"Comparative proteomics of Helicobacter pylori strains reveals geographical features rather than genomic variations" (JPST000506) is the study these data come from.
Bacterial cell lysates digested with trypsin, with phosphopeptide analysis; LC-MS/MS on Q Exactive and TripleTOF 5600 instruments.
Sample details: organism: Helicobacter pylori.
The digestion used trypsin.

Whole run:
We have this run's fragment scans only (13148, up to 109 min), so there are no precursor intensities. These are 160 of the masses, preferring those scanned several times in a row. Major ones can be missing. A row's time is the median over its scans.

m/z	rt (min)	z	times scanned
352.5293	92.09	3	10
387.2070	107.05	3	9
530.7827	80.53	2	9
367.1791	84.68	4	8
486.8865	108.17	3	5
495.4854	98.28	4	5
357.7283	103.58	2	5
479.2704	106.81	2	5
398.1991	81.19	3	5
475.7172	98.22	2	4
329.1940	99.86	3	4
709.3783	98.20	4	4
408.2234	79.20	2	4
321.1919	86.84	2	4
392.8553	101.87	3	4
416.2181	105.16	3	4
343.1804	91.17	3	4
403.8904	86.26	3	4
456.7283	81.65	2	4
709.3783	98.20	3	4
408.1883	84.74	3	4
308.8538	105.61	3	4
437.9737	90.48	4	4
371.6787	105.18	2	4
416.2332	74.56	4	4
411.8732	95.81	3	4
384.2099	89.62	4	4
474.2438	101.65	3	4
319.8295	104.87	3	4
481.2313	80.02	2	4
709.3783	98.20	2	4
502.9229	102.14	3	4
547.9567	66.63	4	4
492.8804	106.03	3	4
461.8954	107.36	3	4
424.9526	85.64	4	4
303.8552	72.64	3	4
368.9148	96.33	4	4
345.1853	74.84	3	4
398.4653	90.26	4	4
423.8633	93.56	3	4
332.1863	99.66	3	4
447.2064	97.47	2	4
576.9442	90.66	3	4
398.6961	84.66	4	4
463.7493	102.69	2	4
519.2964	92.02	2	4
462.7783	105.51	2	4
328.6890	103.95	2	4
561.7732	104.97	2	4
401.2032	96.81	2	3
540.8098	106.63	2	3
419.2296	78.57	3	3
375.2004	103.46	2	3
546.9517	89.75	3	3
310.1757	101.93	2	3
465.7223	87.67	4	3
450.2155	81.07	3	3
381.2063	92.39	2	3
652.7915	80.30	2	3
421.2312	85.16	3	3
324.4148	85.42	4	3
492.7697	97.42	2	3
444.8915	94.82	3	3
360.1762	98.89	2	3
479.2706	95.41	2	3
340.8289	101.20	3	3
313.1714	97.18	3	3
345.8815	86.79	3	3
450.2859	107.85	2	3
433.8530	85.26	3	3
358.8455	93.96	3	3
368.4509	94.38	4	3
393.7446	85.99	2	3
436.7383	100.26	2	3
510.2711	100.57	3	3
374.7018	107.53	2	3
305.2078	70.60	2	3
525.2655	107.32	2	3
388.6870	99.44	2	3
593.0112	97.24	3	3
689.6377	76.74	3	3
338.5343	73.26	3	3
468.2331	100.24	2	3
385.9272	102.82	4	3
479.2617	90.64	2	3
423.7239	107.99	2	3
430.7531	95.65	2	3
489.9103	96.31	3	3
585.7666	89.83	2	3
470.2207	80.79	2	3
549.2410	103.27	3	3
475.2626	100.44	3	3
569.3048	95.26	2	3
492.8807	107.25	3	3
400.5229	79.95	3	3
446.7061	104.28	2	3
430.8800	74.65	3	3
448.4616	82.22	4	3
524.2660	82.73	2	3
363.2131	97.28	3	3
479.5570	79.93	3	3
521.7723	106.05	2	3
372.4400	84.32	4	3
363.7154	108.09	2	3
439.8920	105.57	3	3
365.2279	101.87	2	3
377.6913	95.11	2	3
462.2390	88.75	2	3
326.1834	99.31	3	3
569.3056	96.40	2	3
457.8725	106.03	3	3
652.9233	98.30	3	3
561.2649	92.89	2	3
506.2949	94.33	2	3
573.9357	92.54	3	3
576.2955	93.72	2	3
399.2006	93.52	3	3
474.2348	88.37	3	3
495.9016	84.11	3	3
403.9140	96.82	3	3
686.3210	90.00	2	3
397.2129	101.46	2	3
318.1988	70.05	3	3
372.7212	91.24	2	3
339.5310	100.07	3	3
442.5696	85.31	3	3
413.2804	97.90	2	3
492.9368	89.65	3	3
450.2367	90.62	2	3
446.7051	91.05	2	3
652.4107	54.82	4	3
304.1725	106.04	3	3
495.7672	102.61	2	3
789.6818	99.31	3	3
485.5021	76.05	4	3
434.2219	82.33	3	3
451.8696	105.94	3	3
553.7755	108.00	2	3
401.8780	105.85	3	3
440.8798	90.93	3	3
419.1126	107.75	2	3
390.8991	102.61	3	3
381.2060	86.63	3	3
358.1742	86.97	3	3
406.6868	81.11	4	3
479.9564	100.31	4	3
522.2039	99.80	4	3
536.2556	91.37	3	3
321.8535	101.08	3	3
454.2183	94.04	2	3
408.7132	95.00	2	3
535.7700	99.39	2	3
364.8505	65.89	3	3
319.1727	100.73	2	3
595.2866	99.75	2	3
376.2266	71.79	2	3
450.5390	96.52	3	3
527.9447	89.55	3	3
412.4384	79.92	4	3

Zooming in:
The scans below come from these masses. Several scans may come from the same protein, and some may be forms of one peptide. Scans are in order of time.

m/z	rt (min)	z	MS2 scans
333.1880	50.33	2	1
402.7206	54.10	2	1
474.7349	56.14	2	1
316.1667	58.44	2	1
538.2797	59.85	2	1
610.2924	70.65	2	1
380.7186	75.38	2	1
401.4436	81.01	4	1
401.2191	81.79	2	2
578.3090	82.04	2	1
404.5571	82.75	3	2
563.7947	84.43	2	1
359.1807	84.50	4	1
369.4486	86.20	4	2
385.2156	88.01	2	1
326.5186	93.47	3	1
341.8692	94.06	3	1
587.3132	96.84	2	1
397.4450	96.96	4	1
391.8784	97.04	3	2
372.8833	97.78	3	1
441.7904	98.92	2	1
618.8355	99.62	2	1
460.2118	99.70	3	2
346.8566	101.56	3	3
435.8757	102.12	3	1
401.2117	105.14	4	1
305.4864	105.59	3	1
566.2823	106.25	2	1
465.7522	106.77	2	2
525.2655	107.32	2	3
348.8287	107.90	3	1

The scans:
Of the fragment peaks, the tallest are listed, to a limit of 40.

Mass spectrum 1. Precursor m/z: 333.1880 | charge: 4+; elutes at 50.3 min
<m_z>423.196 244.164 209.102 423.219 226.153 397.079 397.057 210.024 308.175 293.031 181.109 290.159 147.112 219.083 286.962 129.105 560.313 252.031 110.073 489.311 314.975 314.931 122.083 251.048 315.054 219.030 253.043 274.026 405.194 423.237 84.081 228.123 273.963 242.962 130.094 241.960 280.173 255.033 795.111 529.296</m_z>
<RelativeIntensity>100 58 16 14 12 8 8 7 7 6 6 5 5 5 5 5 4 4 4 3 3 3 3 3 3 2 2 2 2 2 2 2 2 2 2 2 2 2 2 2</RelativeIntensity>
Top hit: unassigned

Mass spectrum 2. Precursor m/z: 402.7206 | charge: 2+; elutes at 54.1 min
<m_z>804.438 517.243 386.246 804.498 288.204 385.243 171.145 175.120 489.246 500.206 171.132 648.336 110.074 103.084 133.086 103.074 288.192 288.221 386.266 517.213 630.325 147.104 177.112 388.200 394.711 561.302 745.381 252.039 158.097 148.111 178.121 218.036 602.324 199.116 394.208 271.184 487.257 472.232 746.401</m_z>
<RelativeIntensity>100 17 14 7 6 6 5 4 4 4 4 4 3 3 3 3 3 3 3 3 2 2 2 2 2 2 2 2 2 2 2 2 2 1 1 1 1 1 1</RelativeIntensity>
Top hit: RSGSEIR [very high, 99%]
Annotated peaks: 175.12 [y1], 288.20 [y2], 388.20 [b4], 394.21 [prec-NH3++], 487.26 [y4-NH3], 489.25 [a5], 517.24 [b5], 561.30 [y5], 630.33 [b6], 648.34 [y6], 804.44 [prec]

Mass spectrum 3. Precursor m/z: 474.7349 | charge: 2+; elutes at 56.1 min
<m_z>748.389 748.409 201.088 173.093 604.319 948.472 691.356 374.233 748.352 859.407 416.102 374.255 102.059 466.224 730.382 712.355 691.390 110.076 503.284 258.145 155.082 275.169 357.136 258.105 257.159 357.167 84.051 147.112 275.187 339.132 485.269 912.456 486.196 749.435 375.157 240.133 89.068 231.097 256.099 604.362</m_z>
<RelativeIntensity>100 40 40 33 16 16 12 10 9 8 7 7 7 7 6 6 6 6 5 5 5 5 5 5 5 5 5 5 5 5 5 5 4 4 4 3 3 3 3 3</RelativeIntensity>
Top hit: AEGSTEVQK [very high, 99%]
Annotated peaks: 147.11 [y1], 173.09 [a2], 201.09 [b2], 231.10 [internal-TE], 257.16 [y2-H2O], 258.11 [b3], 258.15 [y2-NH3], 275.17 [y2], 374.23 [y3], 466.22 [prec-NH3++], 485.27 [y4-H2O], 503.28 [y4], 604.32 [y5], 691.36 [y6], 730.38 [y7-H2O], 748.39 [y7], 859.41 [y8-H2O]

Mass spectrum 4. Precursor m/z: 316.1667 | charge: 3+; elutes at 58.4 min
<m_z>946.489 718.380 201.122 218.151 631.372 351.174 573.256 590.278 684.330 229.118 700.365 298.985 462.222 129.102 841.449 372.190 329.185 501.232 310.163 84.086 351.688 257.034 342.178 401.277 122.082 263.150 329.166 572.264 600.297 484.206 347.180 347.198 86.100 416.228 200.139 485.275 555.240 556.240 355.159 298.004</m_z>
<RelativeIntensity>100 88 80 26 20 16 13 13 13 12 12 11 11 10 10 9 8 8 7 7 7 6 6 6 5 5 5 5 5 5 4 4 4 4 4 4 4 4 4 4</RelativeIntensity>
Top hit: DIKQDEAK [very high, 99%]
Annotated peaks: 129.10 [y1-H2O], 200.14 [y2-H2O], 201.12 [a2], 218.15 [y2], 229.12 [b2], 310.16 [prec-H2O+++], 329.19 [y3-H2O], 347.20 [y3], 351.17 [y6-NH3++], 372.19 [internal-KQD], 416.23 [y7++], 462.22 [y4], 485.28 [b4], 501.23 [internal-KQDE], 572.26 [y5-H2O], 573.26 [y5-NH3], 590.28 [y5], 600.30 [b5], 700.37 [y6-H2O], 718.38 [y6], 946.49 [prec]

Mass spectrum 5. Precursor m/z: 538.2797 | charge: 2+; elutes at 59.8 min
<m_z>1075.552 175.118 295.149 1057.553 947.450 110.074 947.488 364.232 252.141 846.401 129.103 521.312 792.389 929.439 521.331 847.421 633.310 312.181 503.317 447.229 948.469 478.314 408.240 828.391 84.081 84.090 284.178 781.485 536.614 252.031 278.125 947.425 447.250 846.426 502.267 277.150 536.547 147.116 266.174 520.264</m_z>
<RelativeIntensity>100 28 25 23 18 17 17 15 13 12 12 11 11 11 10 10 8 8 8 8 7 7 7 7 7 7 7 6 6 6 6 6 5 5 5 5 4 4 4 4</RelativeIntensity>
Top hit: KTGGVGEYHK [very high, 99%]
Annotated peaks: 84.08 [immonium K-NH3], 110.07 [immonium H], 147.12 [y1], 447.23 [y3], 633.31 [y5], 792.39 [b8], 828.39 [y8-H2O], 846.40 [y8], 929.44 [b9], 947.45 [y9]

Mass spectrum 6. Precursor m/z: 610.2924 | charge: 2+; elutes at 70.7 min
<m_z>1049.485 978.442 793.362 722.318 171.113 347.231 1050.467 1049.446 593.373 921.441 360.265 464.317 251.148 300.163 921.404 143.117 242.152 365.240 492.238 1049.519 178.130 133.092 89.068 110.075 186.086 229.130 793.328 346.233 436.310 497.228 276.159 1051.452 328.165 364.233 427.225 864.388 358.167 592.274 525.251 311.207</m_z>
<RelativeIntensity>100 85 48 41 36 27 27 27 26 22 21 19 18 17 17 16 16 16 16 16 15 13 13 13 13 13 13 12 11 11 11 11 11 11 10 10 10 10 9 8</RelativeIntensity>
Top hit: AVAGGATAESEEK [very high, 98%]
Annotated peaks: 143.12 [a2], 171.11 [b2], 242.15 [b3], 276.16 [y2], 427.23 [b6], 492.24 [y4], 525.25 [y11++], 793.36 [y7], 864.39 [y8], 921.40 [y9], 978.44 [y10], 1049.49 [y11]

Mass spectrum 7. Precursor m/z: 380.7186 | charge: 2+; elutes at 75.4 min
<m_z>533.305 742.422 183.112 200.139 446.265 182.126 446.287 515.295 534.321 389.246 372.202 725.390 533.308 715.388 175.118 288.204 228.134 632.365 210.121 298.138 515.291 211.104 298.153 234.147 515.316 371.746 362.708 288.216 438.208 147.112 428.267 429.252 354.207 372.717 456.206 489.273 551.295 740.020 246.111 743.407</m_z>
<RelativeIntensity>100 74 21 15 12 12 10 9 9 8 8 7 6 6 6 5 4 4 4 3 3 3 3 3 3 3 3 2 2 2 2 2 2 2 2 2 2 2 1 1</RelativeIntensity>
Top hit: QVSGTLR [very high, 99%]
Annotated peaks: 175.12 [y1], 200.14 [a2], 210.12 [b2-H2O], 211.10 [b2-NH3], 228.13 [b2], 288.20 [y2], 298.14 [b3-NH3], 372.20 [prec-NH3++], 389.25 [y3], 428.27 [y4-H2O], 429.25 [y4-NH3], 446.27 [y4], 456.21 [b5-NH3], 515.30 [y5-H2O], 533.31 [y5], 632.37 [y6]

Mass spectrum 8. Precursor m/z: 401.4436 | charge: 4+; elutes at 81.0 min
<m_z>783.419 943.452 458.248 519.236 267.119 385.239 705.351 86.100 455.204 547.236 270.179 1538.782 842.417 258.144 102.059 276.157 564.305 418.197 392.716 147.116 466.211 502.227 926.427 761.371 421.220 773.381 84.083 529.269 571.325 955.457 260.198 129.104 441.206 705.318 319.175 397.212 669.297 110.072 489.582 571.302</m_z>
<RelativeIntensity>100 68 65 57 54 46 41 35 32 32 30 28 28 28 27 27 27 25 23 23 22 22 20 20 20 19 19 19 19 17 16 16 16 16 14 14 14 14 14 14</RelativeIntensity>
Top hit: M[+15.9949]RNELTHSVNEEK [very high, 99%]
Annotated peaks: 84.08 [immonium K-NH3], 86.10 [immonium L/I], 110.07 [immonium H], 129.10 [y1-H2O], 147.12 [y1], 258.14 [y2-H2O], 276.16 [y2], 418.20 [b3], 441.21 [b7-NH3++], 502.23 [y4-NH3], 519.24 [y4], 547.24 [b4], 705.35 [y6], 761.37 [b6], 842.42 [y7], 926.43 [y8-NH3], 943.45 [y8]

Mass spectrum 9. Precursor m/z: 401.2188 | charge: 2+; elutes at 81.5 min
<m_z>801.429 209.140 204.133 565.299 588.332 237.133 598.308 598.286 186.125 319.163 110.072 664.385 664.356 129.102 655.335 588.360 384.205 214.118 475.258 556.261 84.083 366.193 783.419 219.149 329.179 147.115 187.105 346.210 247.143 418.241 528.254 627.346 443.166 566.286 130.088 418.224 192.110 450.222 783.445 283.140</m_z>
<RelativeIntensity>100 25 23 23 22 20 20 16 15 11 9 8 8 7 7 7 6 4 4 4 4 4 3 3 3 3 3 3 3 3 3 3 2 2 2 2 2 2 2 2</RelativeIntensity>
Top hit: HVFVDGK [high, 90%]
Annotated peaks: 110.07 [immonium H], 129.10 [y1-H2O], 130.09 [y1-NH3], 147.12 [y1], 186.13 [y2-H2O], 187.11 [y2-NH3], 204.13 [y2], 209.14 [a2], 219.15 [internal-VF-CO], 237.13 [b2], 247.14 [internal-VF], 319.16 [y3], 346.21 [internal-VFV], 366.19 [b3-H2O], 384.21 [b3], 418.22 [y4], 565.30 [y5], 598.31 [b5], 664.36 [y6], 801.43 [prec]

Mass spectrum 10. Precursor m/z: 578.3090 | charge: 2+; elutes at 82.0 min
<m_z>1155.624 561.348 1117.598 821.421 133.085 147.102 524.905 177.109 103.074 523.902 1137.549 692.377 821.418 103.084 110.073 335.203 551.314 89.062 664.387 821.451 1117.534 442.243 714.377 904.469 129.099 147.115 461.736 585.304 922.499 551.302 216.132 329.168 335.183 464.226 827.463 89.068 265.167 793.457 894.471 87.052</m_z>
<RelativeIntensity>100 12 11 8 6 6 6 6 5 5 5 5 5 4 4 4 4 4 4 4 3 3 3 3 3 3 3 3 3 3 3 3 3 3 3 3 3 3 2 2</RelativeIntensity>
Top hit: GRDIHLETSK [high, 90%]
Annotated peaks: 110.07 [immonium H], 147.12 [y1], 216.13 [y2-H2O], 442.24 [b4], 461.74 [b8++], 664.39 [a6], 692.38 [b6], 714.38 [y6], 821.42 [b7], 827.46 [y7], 904.47 [b8-H2O]

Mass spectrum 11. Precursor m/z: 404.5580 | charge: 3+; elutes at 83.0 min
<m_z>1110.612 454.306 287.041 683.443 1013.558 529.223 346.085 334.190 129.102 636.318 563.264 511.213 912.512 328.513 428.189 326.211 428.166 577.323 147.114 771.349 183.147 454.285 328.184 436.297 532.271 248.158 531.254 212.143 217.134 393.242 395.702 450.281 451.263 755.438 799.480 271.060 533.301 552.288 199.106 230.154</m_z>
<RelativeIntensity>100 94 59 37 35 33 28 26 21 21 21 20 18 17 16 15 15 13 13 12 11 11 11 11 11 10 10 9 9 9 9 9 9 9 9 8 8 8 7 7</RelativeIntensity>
Top hit: TPTNDTKPPLK [very high, 99%]
Annotated peaks: 129.10 [y1-H2O], 147.11 [y1], 199.11 [b2], 454.31 [y4], 511.21 [b5-H2O], 529.22 [b5], 683.44 [y6], 912.51 [y8], 1013.56 [y9], 1110.61 [y10]

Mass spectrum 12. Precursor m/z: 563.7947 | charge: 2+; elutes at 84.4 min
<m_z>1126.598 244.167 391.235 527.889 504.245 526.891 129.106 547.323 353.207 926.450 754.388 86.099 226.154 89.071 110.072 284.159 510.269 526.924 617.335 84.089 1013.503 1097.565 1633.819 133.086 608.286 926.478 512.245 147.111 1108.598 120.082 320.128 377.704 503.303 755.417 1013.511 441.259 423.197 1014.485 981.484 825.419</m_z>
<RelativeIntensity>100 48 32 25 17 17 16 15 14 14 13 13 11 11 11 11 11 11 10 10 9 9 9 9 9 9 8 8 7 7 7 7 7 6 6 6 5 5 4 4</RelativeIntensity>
Top hit: LSTAHLENNK [very high, 99%]
Annotated peaks: 86.10 [immonium L/I], 110.07 [immonium H], 147.11 [y1], 284.16 [b3-H2O], 504.25 [y4], 510.27 [b5], 617.34 [y5], 754.39 [y6], 825.42 [y7], 926.48 [y8], 1013.50 [y9]

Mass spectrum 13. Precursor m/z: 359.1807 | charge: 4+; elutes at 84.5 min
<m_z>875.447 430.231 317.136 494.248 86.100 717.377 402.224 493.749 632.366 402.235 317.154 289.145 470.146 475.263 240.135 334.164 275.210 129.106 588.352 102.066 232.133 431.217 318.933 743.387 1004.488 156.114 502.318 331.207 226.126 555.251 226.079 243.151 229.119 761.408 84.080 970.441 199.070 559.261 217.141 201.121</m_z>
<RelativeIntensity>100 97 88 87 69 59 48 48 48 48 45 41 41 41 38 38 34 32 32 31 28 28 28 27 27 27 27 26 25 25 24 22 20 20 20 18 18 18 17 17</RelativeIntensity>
Top hit: RC[+57.0215]IENEDIEKK [very high, 98%]
Annotated peaks: 84.08 [immonium K-NH3], 275.21 [y2], 289.15 [a2], 317.14 [b2], 402.22 [a3], 430.23 [b3], 493.75 [y8-H2O++], 559.26 [b4], 632.37 [y5], 743.39 [y6-H2O], 761.41 [y6], 875.45 [y7], 1004.49 [y8]

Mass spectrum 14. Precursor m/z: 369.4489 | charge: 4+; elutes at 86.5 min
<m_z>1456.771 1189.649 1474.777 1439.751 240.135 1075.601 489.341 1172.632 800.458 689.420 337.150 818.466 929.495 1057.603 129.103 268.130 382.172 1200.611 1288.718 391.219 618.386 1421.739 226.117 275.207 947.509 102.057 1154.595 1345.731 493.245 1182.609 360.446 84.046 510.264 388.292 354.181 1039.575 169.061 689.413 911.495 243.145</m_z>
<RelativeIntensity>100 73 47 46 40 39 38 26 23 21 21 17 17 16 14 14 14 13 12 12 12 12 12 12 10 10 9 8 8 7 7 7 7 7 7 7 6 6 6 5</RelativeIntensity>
Top hit: EGVNKEEAETIKK [very high, 99%]
Annotated peaks: 102.06 [a1], 129.10 [y1-H2O], 169.06 [b2-H2O], 243.15 [internal-NK], 268.13 [b3-H2O], 275.21 [y2], 382.17 [b4-H2O], 388.29 [y3], 489.34 [y4], 510.26 [b5-H2O], 618.39 [y5], 689.42 [y6], 800.46 [y7-H2O], 818.47 [y7], 929.50 [y8-H2O], 947.51 [y8], 1057.60 [y9-H2O], 1075.60 [y9], 1172.63 [y10-NH3], 1189.65 [y10], 1288.72 [y11], 1345.73 [y12], 1474.78 [prec]

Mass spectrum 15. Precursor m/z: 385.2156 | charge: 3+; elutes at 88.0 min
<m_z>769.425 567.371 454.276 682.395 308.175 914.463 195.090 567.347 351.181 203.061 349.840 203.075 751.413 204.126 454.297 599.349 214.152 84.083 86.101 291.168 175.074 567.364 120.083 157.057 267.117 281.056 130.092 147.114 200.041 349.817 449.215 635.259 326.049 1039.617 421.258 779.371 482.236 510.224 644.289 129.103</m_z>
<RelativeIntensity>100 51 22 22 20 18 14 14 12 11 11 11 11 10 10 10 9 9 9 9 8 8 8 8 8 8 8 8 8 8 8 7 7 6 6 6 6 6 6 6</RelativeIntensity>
Top hit: none found

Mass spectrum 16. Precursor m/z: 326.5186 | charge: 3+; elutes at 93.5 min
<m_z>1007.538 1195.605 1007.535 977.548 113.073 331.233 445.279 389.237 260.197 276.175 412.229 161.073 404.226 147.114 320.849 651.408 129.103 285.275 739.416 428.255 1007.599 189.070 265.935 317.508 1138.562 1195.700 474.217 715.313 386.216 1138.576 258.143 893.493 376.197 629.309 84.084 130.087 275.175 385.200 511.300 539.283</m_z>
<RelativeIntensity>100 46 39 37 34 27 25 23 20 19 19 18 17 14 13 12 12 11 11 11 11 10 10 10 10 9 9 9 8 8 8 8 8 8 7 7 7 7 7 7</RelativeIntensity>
Top hit: KFQENALK [moderate, 80%]; alternatively VFSAQNALK [very low, 20%]
Annotated peaks under the best match: 129.10 [y1-H2O], 130.09 [y1-NH3], 147.11 [y1], 260.20 [y2], 276.18 [b2], 320.85 [prec-NH3+++], 331.23 [y3], 386.22 [b3-H2O], 404.23 [b3], 428.26 [y4-NH3], 445.28 [y4], 629.31 [b5-H2O], 977.55 [prec]

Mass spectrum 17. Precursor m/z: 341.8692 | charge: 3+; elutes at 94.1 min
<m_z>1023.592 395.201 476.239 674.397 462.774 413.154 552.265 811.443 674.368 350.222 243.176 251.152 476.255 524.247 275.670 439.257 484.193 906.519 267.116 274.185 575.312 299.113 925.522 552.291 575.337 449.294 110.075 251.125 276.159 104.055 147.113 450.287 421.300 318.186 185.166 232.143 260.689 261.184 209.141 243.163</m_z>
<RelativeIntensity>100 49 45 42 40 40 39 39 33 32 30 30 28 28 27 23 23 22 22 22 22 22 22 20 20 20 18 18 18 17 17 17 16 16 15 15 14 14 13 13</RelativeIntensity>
Top hit: VIHVVGTNGK [very high, 98%]
Annotated peaks: 147.11 [y1], 185.17 [a2], 350.22 [b3], 449.29 [b4], 462.77 [y9++], 476.24 [y5], 575.31 [y6], 811.44 [y8], 906.52 [y9-H2O], 1023.59 [prec]

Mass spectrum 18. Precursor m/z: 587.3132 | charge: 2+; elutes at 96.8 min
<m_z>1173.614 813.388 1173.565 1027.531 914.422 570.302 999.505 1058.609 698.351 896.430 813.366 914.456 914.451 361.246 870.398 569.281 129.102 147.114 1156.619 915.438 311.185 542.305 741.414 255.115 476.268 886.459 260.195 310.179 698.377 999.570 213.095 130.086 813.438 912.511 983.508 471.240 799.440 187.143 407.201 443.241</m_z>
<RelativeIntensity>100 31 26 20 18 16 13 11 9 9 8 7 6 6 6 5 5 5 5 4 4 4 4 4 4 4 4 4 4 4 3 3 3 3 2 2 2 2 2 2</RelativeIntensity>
Top hit: DRQAVQDTIK [very high, 99%]
Annotated peaks: 129.10 [y1-H2O], 130.09 [y1-NH3], 147.11 [y1], 260.20 [y2], 361.25 [y3], 407.20 [b7++], 443.24 [y8-NH3++], 471.24 [b4], 476.27 [y4], 542.31 [a5], 570.30 [b5], 698.35 [b6], 813.39 [b7], 896.43 [b8-H2O], 914.42 [b8], 1027.53 [b9], 1058.61 [y9]

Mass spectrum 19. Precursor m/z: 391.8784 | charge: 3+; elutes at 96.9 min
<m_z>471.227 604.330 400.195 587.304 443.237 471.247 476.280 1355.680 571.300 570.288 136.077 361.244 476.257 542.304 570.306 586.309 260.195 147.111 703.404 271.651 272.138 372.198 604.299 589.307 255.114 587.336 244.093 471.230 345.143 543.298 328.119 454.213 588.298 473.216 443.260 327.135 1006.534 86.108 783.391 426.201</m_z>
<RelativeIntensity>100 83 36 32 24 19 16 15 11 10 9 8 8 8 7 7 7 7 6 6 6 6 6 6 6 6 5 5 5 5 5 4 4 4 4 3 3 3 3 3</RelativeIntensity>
Same neutral mass as scan 18, in a different charge state and at about the same time. Shared peaks include scan 18's b4, b5, y1, y2, y3 and y4.
Top hit: DRQAVQDTIK [very high, 99%]
Annotated peaks: 147.11 [y1], 244.09 [internal-QD], 260.20 [y2], 272.14 [b2], 345.14 [internal-QDT], 361.24 [y3], 372.20 [a3], 400.20 [b3], 443.24 [y8-NH3++], 454.21 [b4-NH3], 471.23 [b4], 476.28 [y4], 542.30 [a5], 570.31 [b5], 586.31 [y5-H2O], 587.30 [y5-NH3], 604.33 [y5], 703.40 [y6]

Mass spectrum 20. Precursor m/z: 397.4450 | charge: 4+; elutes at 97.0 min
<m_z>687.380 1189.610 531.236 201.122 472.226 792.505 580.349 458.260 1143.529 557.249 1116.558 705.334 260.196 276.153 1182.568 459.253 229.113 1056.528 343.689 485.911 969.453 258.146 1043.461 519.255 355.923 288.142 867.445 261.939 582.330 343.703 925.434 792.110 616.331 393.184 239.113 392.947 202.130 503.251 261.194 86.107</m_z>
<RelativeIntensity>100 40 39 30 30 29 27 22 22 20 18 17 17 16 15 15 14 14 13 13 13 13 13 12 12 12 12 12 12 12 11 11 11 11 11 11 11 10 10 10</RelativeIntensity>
Top hit: MRNELTHSVNEEK [very high, 99%]
Annotated peaks: 258.15 [y2-H2O], 276.15 [y2], 392.95 [prec-H2O++++], 393.18 [prec-NH3++++], 472.23 [y8++], 485.91 [y12+++], 531.24 [b4], 705.33 [y6], 925.43 [y8-H2O], 969.45 [b8], 1056.53 [y9], 1182.57 [b10]

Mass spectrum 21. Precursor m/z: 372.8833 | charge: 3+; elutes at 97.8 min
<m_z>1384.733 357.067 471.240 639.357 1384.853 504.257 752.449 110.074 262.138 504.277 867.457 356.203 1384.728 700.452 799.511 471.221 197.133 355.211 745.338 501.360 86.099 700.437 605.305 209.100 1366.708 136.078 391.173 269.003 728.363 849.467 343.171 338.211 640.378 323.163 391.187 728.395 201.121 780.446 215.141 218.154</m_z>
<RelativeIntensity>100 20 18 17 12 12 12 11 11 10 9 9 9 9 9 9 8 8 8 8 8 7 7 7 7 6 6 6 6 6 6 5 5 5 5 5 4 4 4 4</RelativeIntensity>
Top hit: ESTVAQVVRK [high, 90%]
Annotated peaks: 501.36 [y4], 700.45 [y6], 799.51 [y7]

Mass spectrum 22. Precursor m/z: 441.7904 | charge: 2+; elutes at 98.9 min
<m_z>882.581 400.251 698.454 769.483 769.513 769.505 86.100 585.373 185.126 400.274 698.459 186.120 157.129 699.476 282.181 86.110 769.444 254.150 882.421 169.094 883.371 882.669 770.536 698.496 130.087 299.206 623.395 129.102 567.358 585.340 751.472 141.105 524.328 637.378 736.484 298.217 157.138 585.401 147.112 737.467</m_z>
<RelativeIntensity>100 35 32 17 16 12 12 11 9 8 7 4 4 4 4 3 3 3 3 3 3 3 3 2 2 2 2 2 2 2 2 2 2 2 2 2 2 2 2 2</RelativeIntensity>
Top hit: IALK[+57.0215]PGVK [high, 90%]
Annotated peaks: 129.10 [y1-H2O], 130.09 [y1-NH3], 147.11 [y1], 185.13 [b2], 254.15 [internal-PGV], 282.18 [b5-NH3++], 298.22 [b3], 400.25 [y4], 585.37 [y5], 698.45 [y6], 736.48 [b7], 769.48 [y7]

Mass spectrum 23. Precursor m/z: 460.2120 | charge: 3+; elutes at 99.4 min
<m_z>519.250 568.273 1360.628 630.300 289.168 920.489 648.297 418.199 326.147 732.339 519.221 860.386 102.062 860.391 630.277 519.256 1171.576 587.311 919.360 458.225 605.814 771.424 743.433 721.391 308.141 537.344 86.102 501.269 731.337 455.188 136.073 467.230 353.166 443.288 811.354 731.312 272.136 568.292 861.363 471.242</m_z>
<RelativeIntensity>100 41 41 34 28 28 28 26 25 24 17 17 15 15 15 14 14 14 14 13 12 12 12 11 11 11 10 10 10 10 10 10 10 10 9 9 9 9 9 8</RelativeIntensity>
Top hit: TSHIEYETENR [very high, 99%]
Annotated peaks: 136.07 [immonium Y], 272.14 [y2-NH3], 308.14 [b3-H2O], 326.15 [b3], 418.20 [y3], 519.25 [y4], 568.27 [b5], 630.28 [y5-H2O], 648.30 [y5], 731.34 [b6], 811.35 [y6], 860.39 [b7]

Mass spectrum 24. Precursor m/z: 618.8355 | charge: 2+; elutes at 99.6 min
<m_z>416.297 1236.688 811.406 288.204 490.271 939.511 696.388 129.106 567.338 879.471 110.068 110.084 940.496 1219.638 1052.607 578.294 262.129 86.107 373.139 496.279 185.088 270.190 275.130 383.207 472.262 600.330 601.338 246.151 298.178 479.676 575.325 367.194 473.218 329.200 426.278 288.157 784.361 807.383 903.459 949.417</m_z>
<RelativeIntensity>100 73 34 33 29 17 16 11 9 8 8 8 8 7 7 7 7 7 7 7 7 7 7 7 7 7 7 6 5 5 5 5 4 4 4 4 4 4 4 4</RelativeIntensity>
Top hit: SPLKDEAIHAR [very high, 99%]
Annotated peaks: 298.18 [b3], 383.21 [y3], 426.28 [b4], 567.34 [y5], 575.33 [y10++], 696.39 [y6], 811.41 [y7], 939.51 [y8], 1052.61 [y9]

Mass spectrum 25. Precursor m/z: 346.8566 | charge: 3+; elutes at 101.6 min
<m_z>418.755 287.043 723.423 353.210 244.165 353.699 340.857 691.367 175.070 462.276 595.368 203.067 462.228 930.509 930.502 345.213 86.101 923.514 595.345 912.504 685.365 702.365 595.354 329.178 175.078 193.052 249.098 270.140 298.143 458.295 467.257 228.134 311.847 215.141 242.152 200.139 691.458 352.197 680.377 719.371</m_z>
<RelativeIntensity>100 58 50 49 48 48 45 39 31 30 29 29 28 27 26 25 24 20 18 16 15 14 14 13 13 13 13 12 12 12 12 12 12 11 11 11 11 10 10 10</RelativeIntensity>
Top hit: DSIQHITPK [high, 95%]
Annotated peaks: 175.07 [a2], 203.07 [b2], 244.17 [y2], 298.14 [b3-H2O], 340.86 [prec-H2O+++], 345.21 [y3], 352.20 [internal-HIT], 353.21 [y6-H2O++], 353.70 [y6-NH3++], 418.76 [y7++], 458.30 [y4], 462.28 [y8++], 595.35 [y5], 723.42 [y6], 923.51 [y8]

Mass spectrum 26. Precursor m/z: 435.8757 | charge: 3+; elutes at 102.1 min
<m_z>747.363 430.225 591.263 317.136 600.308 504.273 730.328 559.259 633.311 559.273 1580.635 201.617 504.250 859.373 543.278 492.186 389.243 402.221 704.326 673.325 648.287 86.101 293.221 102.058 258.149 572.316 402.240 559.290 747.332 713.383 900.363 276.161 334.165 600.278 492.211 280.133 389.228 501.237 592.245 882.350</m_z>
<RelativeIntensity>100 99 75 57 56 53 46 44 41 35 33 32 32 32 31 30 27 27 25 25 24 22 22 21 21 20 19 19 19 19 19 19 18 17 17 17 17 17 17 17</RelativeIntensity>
Relative to scan 13, this peptide measures about 128.09 Da lighter. Recurring here: scan 13's b2, b3 and b4. Moved by the same mass: that scan's y5 to 504.27 (y4 here), y6 to 633.31 (y5 here), y7 to 747.36 (y6 here).
Top hit: RC[+57.0215]IENEDIEK [very high, 99%]
Annotated peaks: 258.15 [y2-H2O], 276.16 [y2], 280.13 [b4++], 317.14 [b2], 389.24 [y3], 402.22 [a3], 430.23 [b3], 504.27 [y4], 559.26 [b4], 633.31 [y5], 730.33 [y6-NH3], 747.36 [y6], 859.37 [y7-NH3], 900.36 [b7-NH3]

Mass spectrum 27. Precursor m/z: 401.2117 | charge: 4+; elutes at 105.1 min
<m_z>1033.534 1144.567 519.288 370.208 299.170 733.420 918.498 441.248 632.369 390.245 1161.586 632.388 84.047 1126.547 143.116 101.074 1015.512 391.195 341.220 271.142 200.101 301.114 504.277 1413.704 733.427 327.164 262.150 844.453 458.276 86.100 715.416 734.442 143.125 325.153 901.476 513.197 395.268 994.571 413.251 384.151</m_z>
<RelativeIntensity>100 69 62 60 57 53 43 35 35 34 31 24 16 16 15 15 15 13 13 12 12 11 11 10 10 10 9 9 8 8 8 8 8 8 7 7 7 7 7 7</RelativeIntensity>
Top hit: AVQAAQDGQTLESRK [very high, 99%]
Annotated peaks: 143.12 [a2], 200.10 [internal-QA], 271.14 [internal-QAA], 299.17 [b3], 301.11 [internal-QDG], 370.21 [b4], 390.25 [y3], 413.25 [a5], 441.25 [b5], 519.29 [y4], 632.37 [y5], 715.42 [y6-H2O], 733.42 [y6], 844.45 [y7-NH3], 901.48 [y8-NH3], 918.50 [y8], 1015.51 [y9-H2O], 1033.53 [y9], 1144.57 [y10-NH3], 1161.59 [y10], 1413.70 [y13-H2O]

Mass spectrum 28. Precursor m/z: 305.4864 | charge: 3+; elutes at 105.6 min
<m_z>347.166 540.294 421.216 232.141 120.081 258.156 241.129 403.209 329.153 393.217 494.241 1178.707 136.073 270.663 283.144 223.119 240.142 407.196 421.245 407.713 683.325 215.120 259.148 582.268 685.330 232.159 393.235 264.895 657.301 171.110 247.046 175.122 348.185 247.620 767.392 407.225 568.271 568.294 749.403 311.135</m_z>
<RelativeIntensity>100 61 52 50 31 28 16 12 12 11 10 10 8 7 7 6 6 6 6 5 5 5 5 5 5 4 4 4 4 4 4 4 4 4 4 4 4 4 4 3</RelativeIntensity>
Top hit: TRYFDGR [very high, 98%]
Annotated peaks: 120.08 [immonium F], 136.07 [immonium Y], 232.14 [y2], 240.14 [b2-H2O], 241.13 [b2-NH3], 247.62 [y4++], 258.16 [b2], 329.15 [y5++], 347.17 [y3], 393.22 [a3], 403.21 [b3-H2O], 407.20 [y6++], 421.22 [b3], 494.24 [y4], 540.29 [a4], 568.29 [b4], 582.27 [internal-RYFD], 657.30 [y5], 683.33 [b5]

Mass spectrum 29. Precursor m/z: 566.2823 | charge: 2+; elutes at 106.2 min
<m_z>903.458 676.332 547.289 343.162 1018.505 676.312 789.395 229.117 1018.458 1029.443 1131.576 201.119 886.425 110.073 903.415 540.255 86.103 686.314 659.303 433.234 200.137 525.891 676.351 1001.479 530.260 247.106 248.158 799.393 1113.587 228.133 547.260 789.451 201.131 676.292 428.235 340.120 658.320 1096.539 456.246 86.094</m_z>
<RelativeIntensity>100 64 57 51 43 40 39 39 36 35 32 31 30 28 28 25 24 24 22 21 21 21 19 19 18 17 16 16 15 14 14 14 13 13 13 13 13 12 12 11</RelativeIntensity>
Top hit: LDNLENNATK [high, 90%]
Annotated peaks: 86.09 [immonium L/I], 228.13 [internal-NL], 229.12 [b2], 248.16 [y2], 343.16 [b3], 433.23 [y4], 456.25 [b4], 530.26 [y5-NH3], 547.29 [y5], 658.32 [y6-H2O], 659.30 [y6-NH3], 676.33 [y6], 789.40 [y7], 886.43 [y8-NH3], 903.46 [y8]

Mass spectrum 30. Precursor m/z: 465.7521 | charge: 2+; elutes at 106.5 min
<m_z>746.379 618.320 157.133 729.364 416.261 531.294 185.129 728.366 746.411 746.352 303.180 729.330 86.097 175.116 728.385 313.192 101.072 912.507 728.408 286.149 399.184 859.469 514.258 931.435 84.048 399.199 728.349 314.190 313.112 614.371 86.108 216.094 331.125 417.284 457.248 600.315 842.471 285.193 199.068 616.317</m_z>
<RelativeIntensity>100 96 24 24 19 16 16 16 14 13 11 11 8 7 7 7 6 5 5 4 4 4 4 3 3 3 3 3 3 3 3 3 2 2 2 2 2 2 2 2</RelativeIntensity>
Top hit: ALQSDIQR [very high, 99%]
Annotated peaks: 86.10 [immonium L/I], 101.07 [immonium Q], 157.13 [a2], 175.12 [y1], 185.13 [b2], 285.19 [a3], 286.15 [y2-NH3], 303.18 [y2], 313.11 [internal-QSD-H2O], 313.19 [b3], 331.13 [internal-QSD], 416.26 [y3], 457.25 [prec-NH3++], 514.26 [y4-NH3], 531.29 [y4], 600.32 [y5-H2O], 618.32 [y5], 728.37 [y6-H2O], 729.36 [y6-NH3], 746.38 [y6], 859.47 [y7]

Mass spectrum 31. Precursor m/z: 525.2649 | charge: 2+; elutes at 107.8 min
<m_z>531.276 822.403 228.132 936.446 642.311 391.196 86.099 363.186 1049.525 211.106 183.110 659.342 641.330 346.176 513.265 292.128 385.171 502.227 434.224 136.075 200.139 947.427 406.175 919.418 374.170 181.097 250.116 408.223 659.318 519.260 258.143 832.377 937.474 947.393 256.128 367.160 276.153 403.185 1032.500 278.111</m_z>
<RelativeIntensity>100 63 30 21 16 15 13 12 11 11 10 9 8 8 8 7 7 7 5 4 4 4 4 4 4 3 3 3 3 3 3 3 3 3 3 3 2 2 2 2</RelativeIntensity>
Top hit: LNYQPASEK [moderate, 75%]
Annotated peaks: 86.10 [immonium L/I], 136.08 [immonium Y], 200.14 [a2], 211.11 [b2-NH3], 228.13 [b2], 250.12 [internal-NY-CO], 256.13 [internal-PAS], 258.14 [y2-H2O], 276.15 [y2], 278.11 [internal-NY], 292.13 [internal-YQ], 363.19 [y3], 374.17 [b3-NH3], 385.17 [internal-PASE], 391.20 [b3], 403.19 [y7-NH3++], 406.18 [internal-NYQ], 434.22 [y4], 502.23 [b4-NH3], 513.27 [y5-H2O], 519.26 [b4], 531.28 [y5], 641.33 [y6-H2O], 642.31 [y6-NH3], 659.34 [y6], 822.40 [y7], 919.42 [y8-NH3], 936.45 [y8], 1049.53 [prec]

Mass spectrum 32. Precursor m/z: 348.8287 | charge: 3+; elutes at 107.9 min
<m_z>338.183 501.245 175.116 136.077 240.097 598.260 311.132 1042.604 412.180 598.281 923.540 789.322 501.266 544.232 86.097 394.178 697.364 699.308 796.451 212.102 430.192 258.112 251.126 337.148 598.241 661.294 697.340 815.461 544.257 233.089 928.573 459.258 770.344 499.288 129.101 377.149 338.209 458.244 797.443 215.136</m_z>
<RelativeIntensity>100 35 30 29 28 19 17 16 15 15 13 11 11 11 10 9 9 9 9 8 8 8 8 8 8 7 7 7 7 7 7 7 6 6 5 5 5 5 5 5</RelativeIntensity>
Top hit: EQATNYYR [very high, 98%]
Annotated peaks: 136.08 [immonium Y], 175.12 [y1], 240.10 [b2-H2O], 251.13 [y3++], 258.11 [b2], 311.13 [b3-H2O], 338.18 [y2], 412.18 [b4-H2O], 430.19 [b4], 501.25 [y3], 544.23 [b5], 598.26 [y4-NH3], 699.31 [y5-NH3], 770.34 [y6-NH3]

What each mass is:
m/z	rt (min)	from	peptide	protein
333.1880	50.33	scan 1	unassigned	-
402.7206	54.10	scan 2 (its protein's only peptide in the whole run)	RSGSEIR	rpsJ (rests on one peptide)
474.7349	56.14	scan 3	AEGSTEVQK	Outer membrane protein (A0ABD4B4A8)
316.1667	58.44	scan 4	DIKQDEAK	rplA
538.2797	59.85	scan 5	KTGGVGEYHK	a variant or close relative of Hemolysin (A0ABD7CCD2)
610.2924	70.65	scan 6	AVAGGATAESEEK	a variant or close relative of rplL
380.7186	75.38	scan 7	QVSGTLR	atpA
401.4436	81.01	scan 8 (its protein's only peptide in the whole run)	M[+15.9949]RNELTHSVNEEK	Flagellar assembly protein FliH (A0AB36KE81) (rests on one peptide)
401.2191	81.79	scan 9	HVFVDGK	ureB
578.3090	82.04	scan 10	GRDIHLETSK	polA
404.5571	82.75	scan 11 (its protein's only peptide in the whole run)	TPTNDTKPPLK	Competence protein (A0A496H105) (rests on one peptide)
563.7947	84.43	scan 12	LSTAHLENNK	a variant or close relative of valS
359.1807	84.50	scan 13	RC[+57.0215]IENEDIEKK	fliS
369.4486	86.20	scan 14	EGVNKEEAETIKK	rplL
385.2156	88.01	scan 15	unassigned	-
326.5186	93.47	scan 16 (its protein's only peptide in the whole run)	KFQENALK (uncertain)	chorismate mutase (A0AAE7P683), if the peptide is right (rests on one peptide)
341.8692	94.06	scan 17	VIHVVGTNGK	Dihydrofolate synthase/folylpolyglutamate synthase (A0A6F8ESS2)
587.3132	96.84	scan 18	DRQAVQDTIK	Chemotaxis protein (A0A496H8Y8)
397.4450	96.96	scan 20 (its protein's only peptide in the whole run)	MRNELTHSVNEEK	Flagellar assembly protein FliH (A0AB36KE81) (rests on one peptide)
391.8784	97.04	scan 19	DRQAVQDTIK	Chemotaxis protein (A0A496H8Y8)
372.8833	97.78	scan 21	ESTVAQVVRK	atpA
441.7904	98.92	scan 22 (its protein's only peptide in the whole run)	IALK[+57.0215]PGVK	Uncharacterized protein (A0AAE7TRD6) (rests on one peptide)
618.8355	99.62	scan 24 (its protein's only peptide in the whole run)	SPLKDEAIHAR	a variant or close relative of DNA polymerase III subunit delta (A0AAE5U7C6) (rests on one peptide)
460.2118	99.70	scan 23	TSHIEYETENR	tuf
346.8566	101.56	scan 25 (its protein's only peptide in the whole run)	DSIQHITPK	hsdS4/5 (rests on one peptide)
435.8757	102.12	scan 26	RC[+57.0215]IENEDIEK	fliS
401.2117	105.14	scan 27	AVQAAQDGQTLESRK	a variant or close relative of flaB
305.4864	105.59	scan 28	TRYFDGR	cheV1
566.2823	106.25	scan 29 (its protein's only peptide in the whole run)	LDNLENNATK	hemH (rests on one peptide)
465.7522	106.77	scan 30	ALQSDIQR	flaB
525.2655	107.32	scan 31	LNYQPASEK (uncertain)	-
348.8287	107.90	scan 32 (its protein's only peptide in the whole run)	EQATNYYR	DUF4006 family protein (A0AB73HK52) (rests on one peptide)

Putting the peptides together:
- Scans 6 and 14: 2 peptides of Large ribosomal subunit protein bL12 (rplL, P55834) or of its close relatives.
- Scans 7 and 21: 2 peptides of ATP synthase subunit alpha (atpA, P55987). These scans cover residues 203-212 and 378-384 of its 503 residues.
- Scans 13 and 26: 2 peptides of Flagellar secretion chaperone FliS (fliS, A0AAE7DUB1). These scans cover residues 40-50 of its 126 residues.
- Scans 27 and 30: 2 peptides of Flagellin B (flaB, Q07911) or of its close relatives.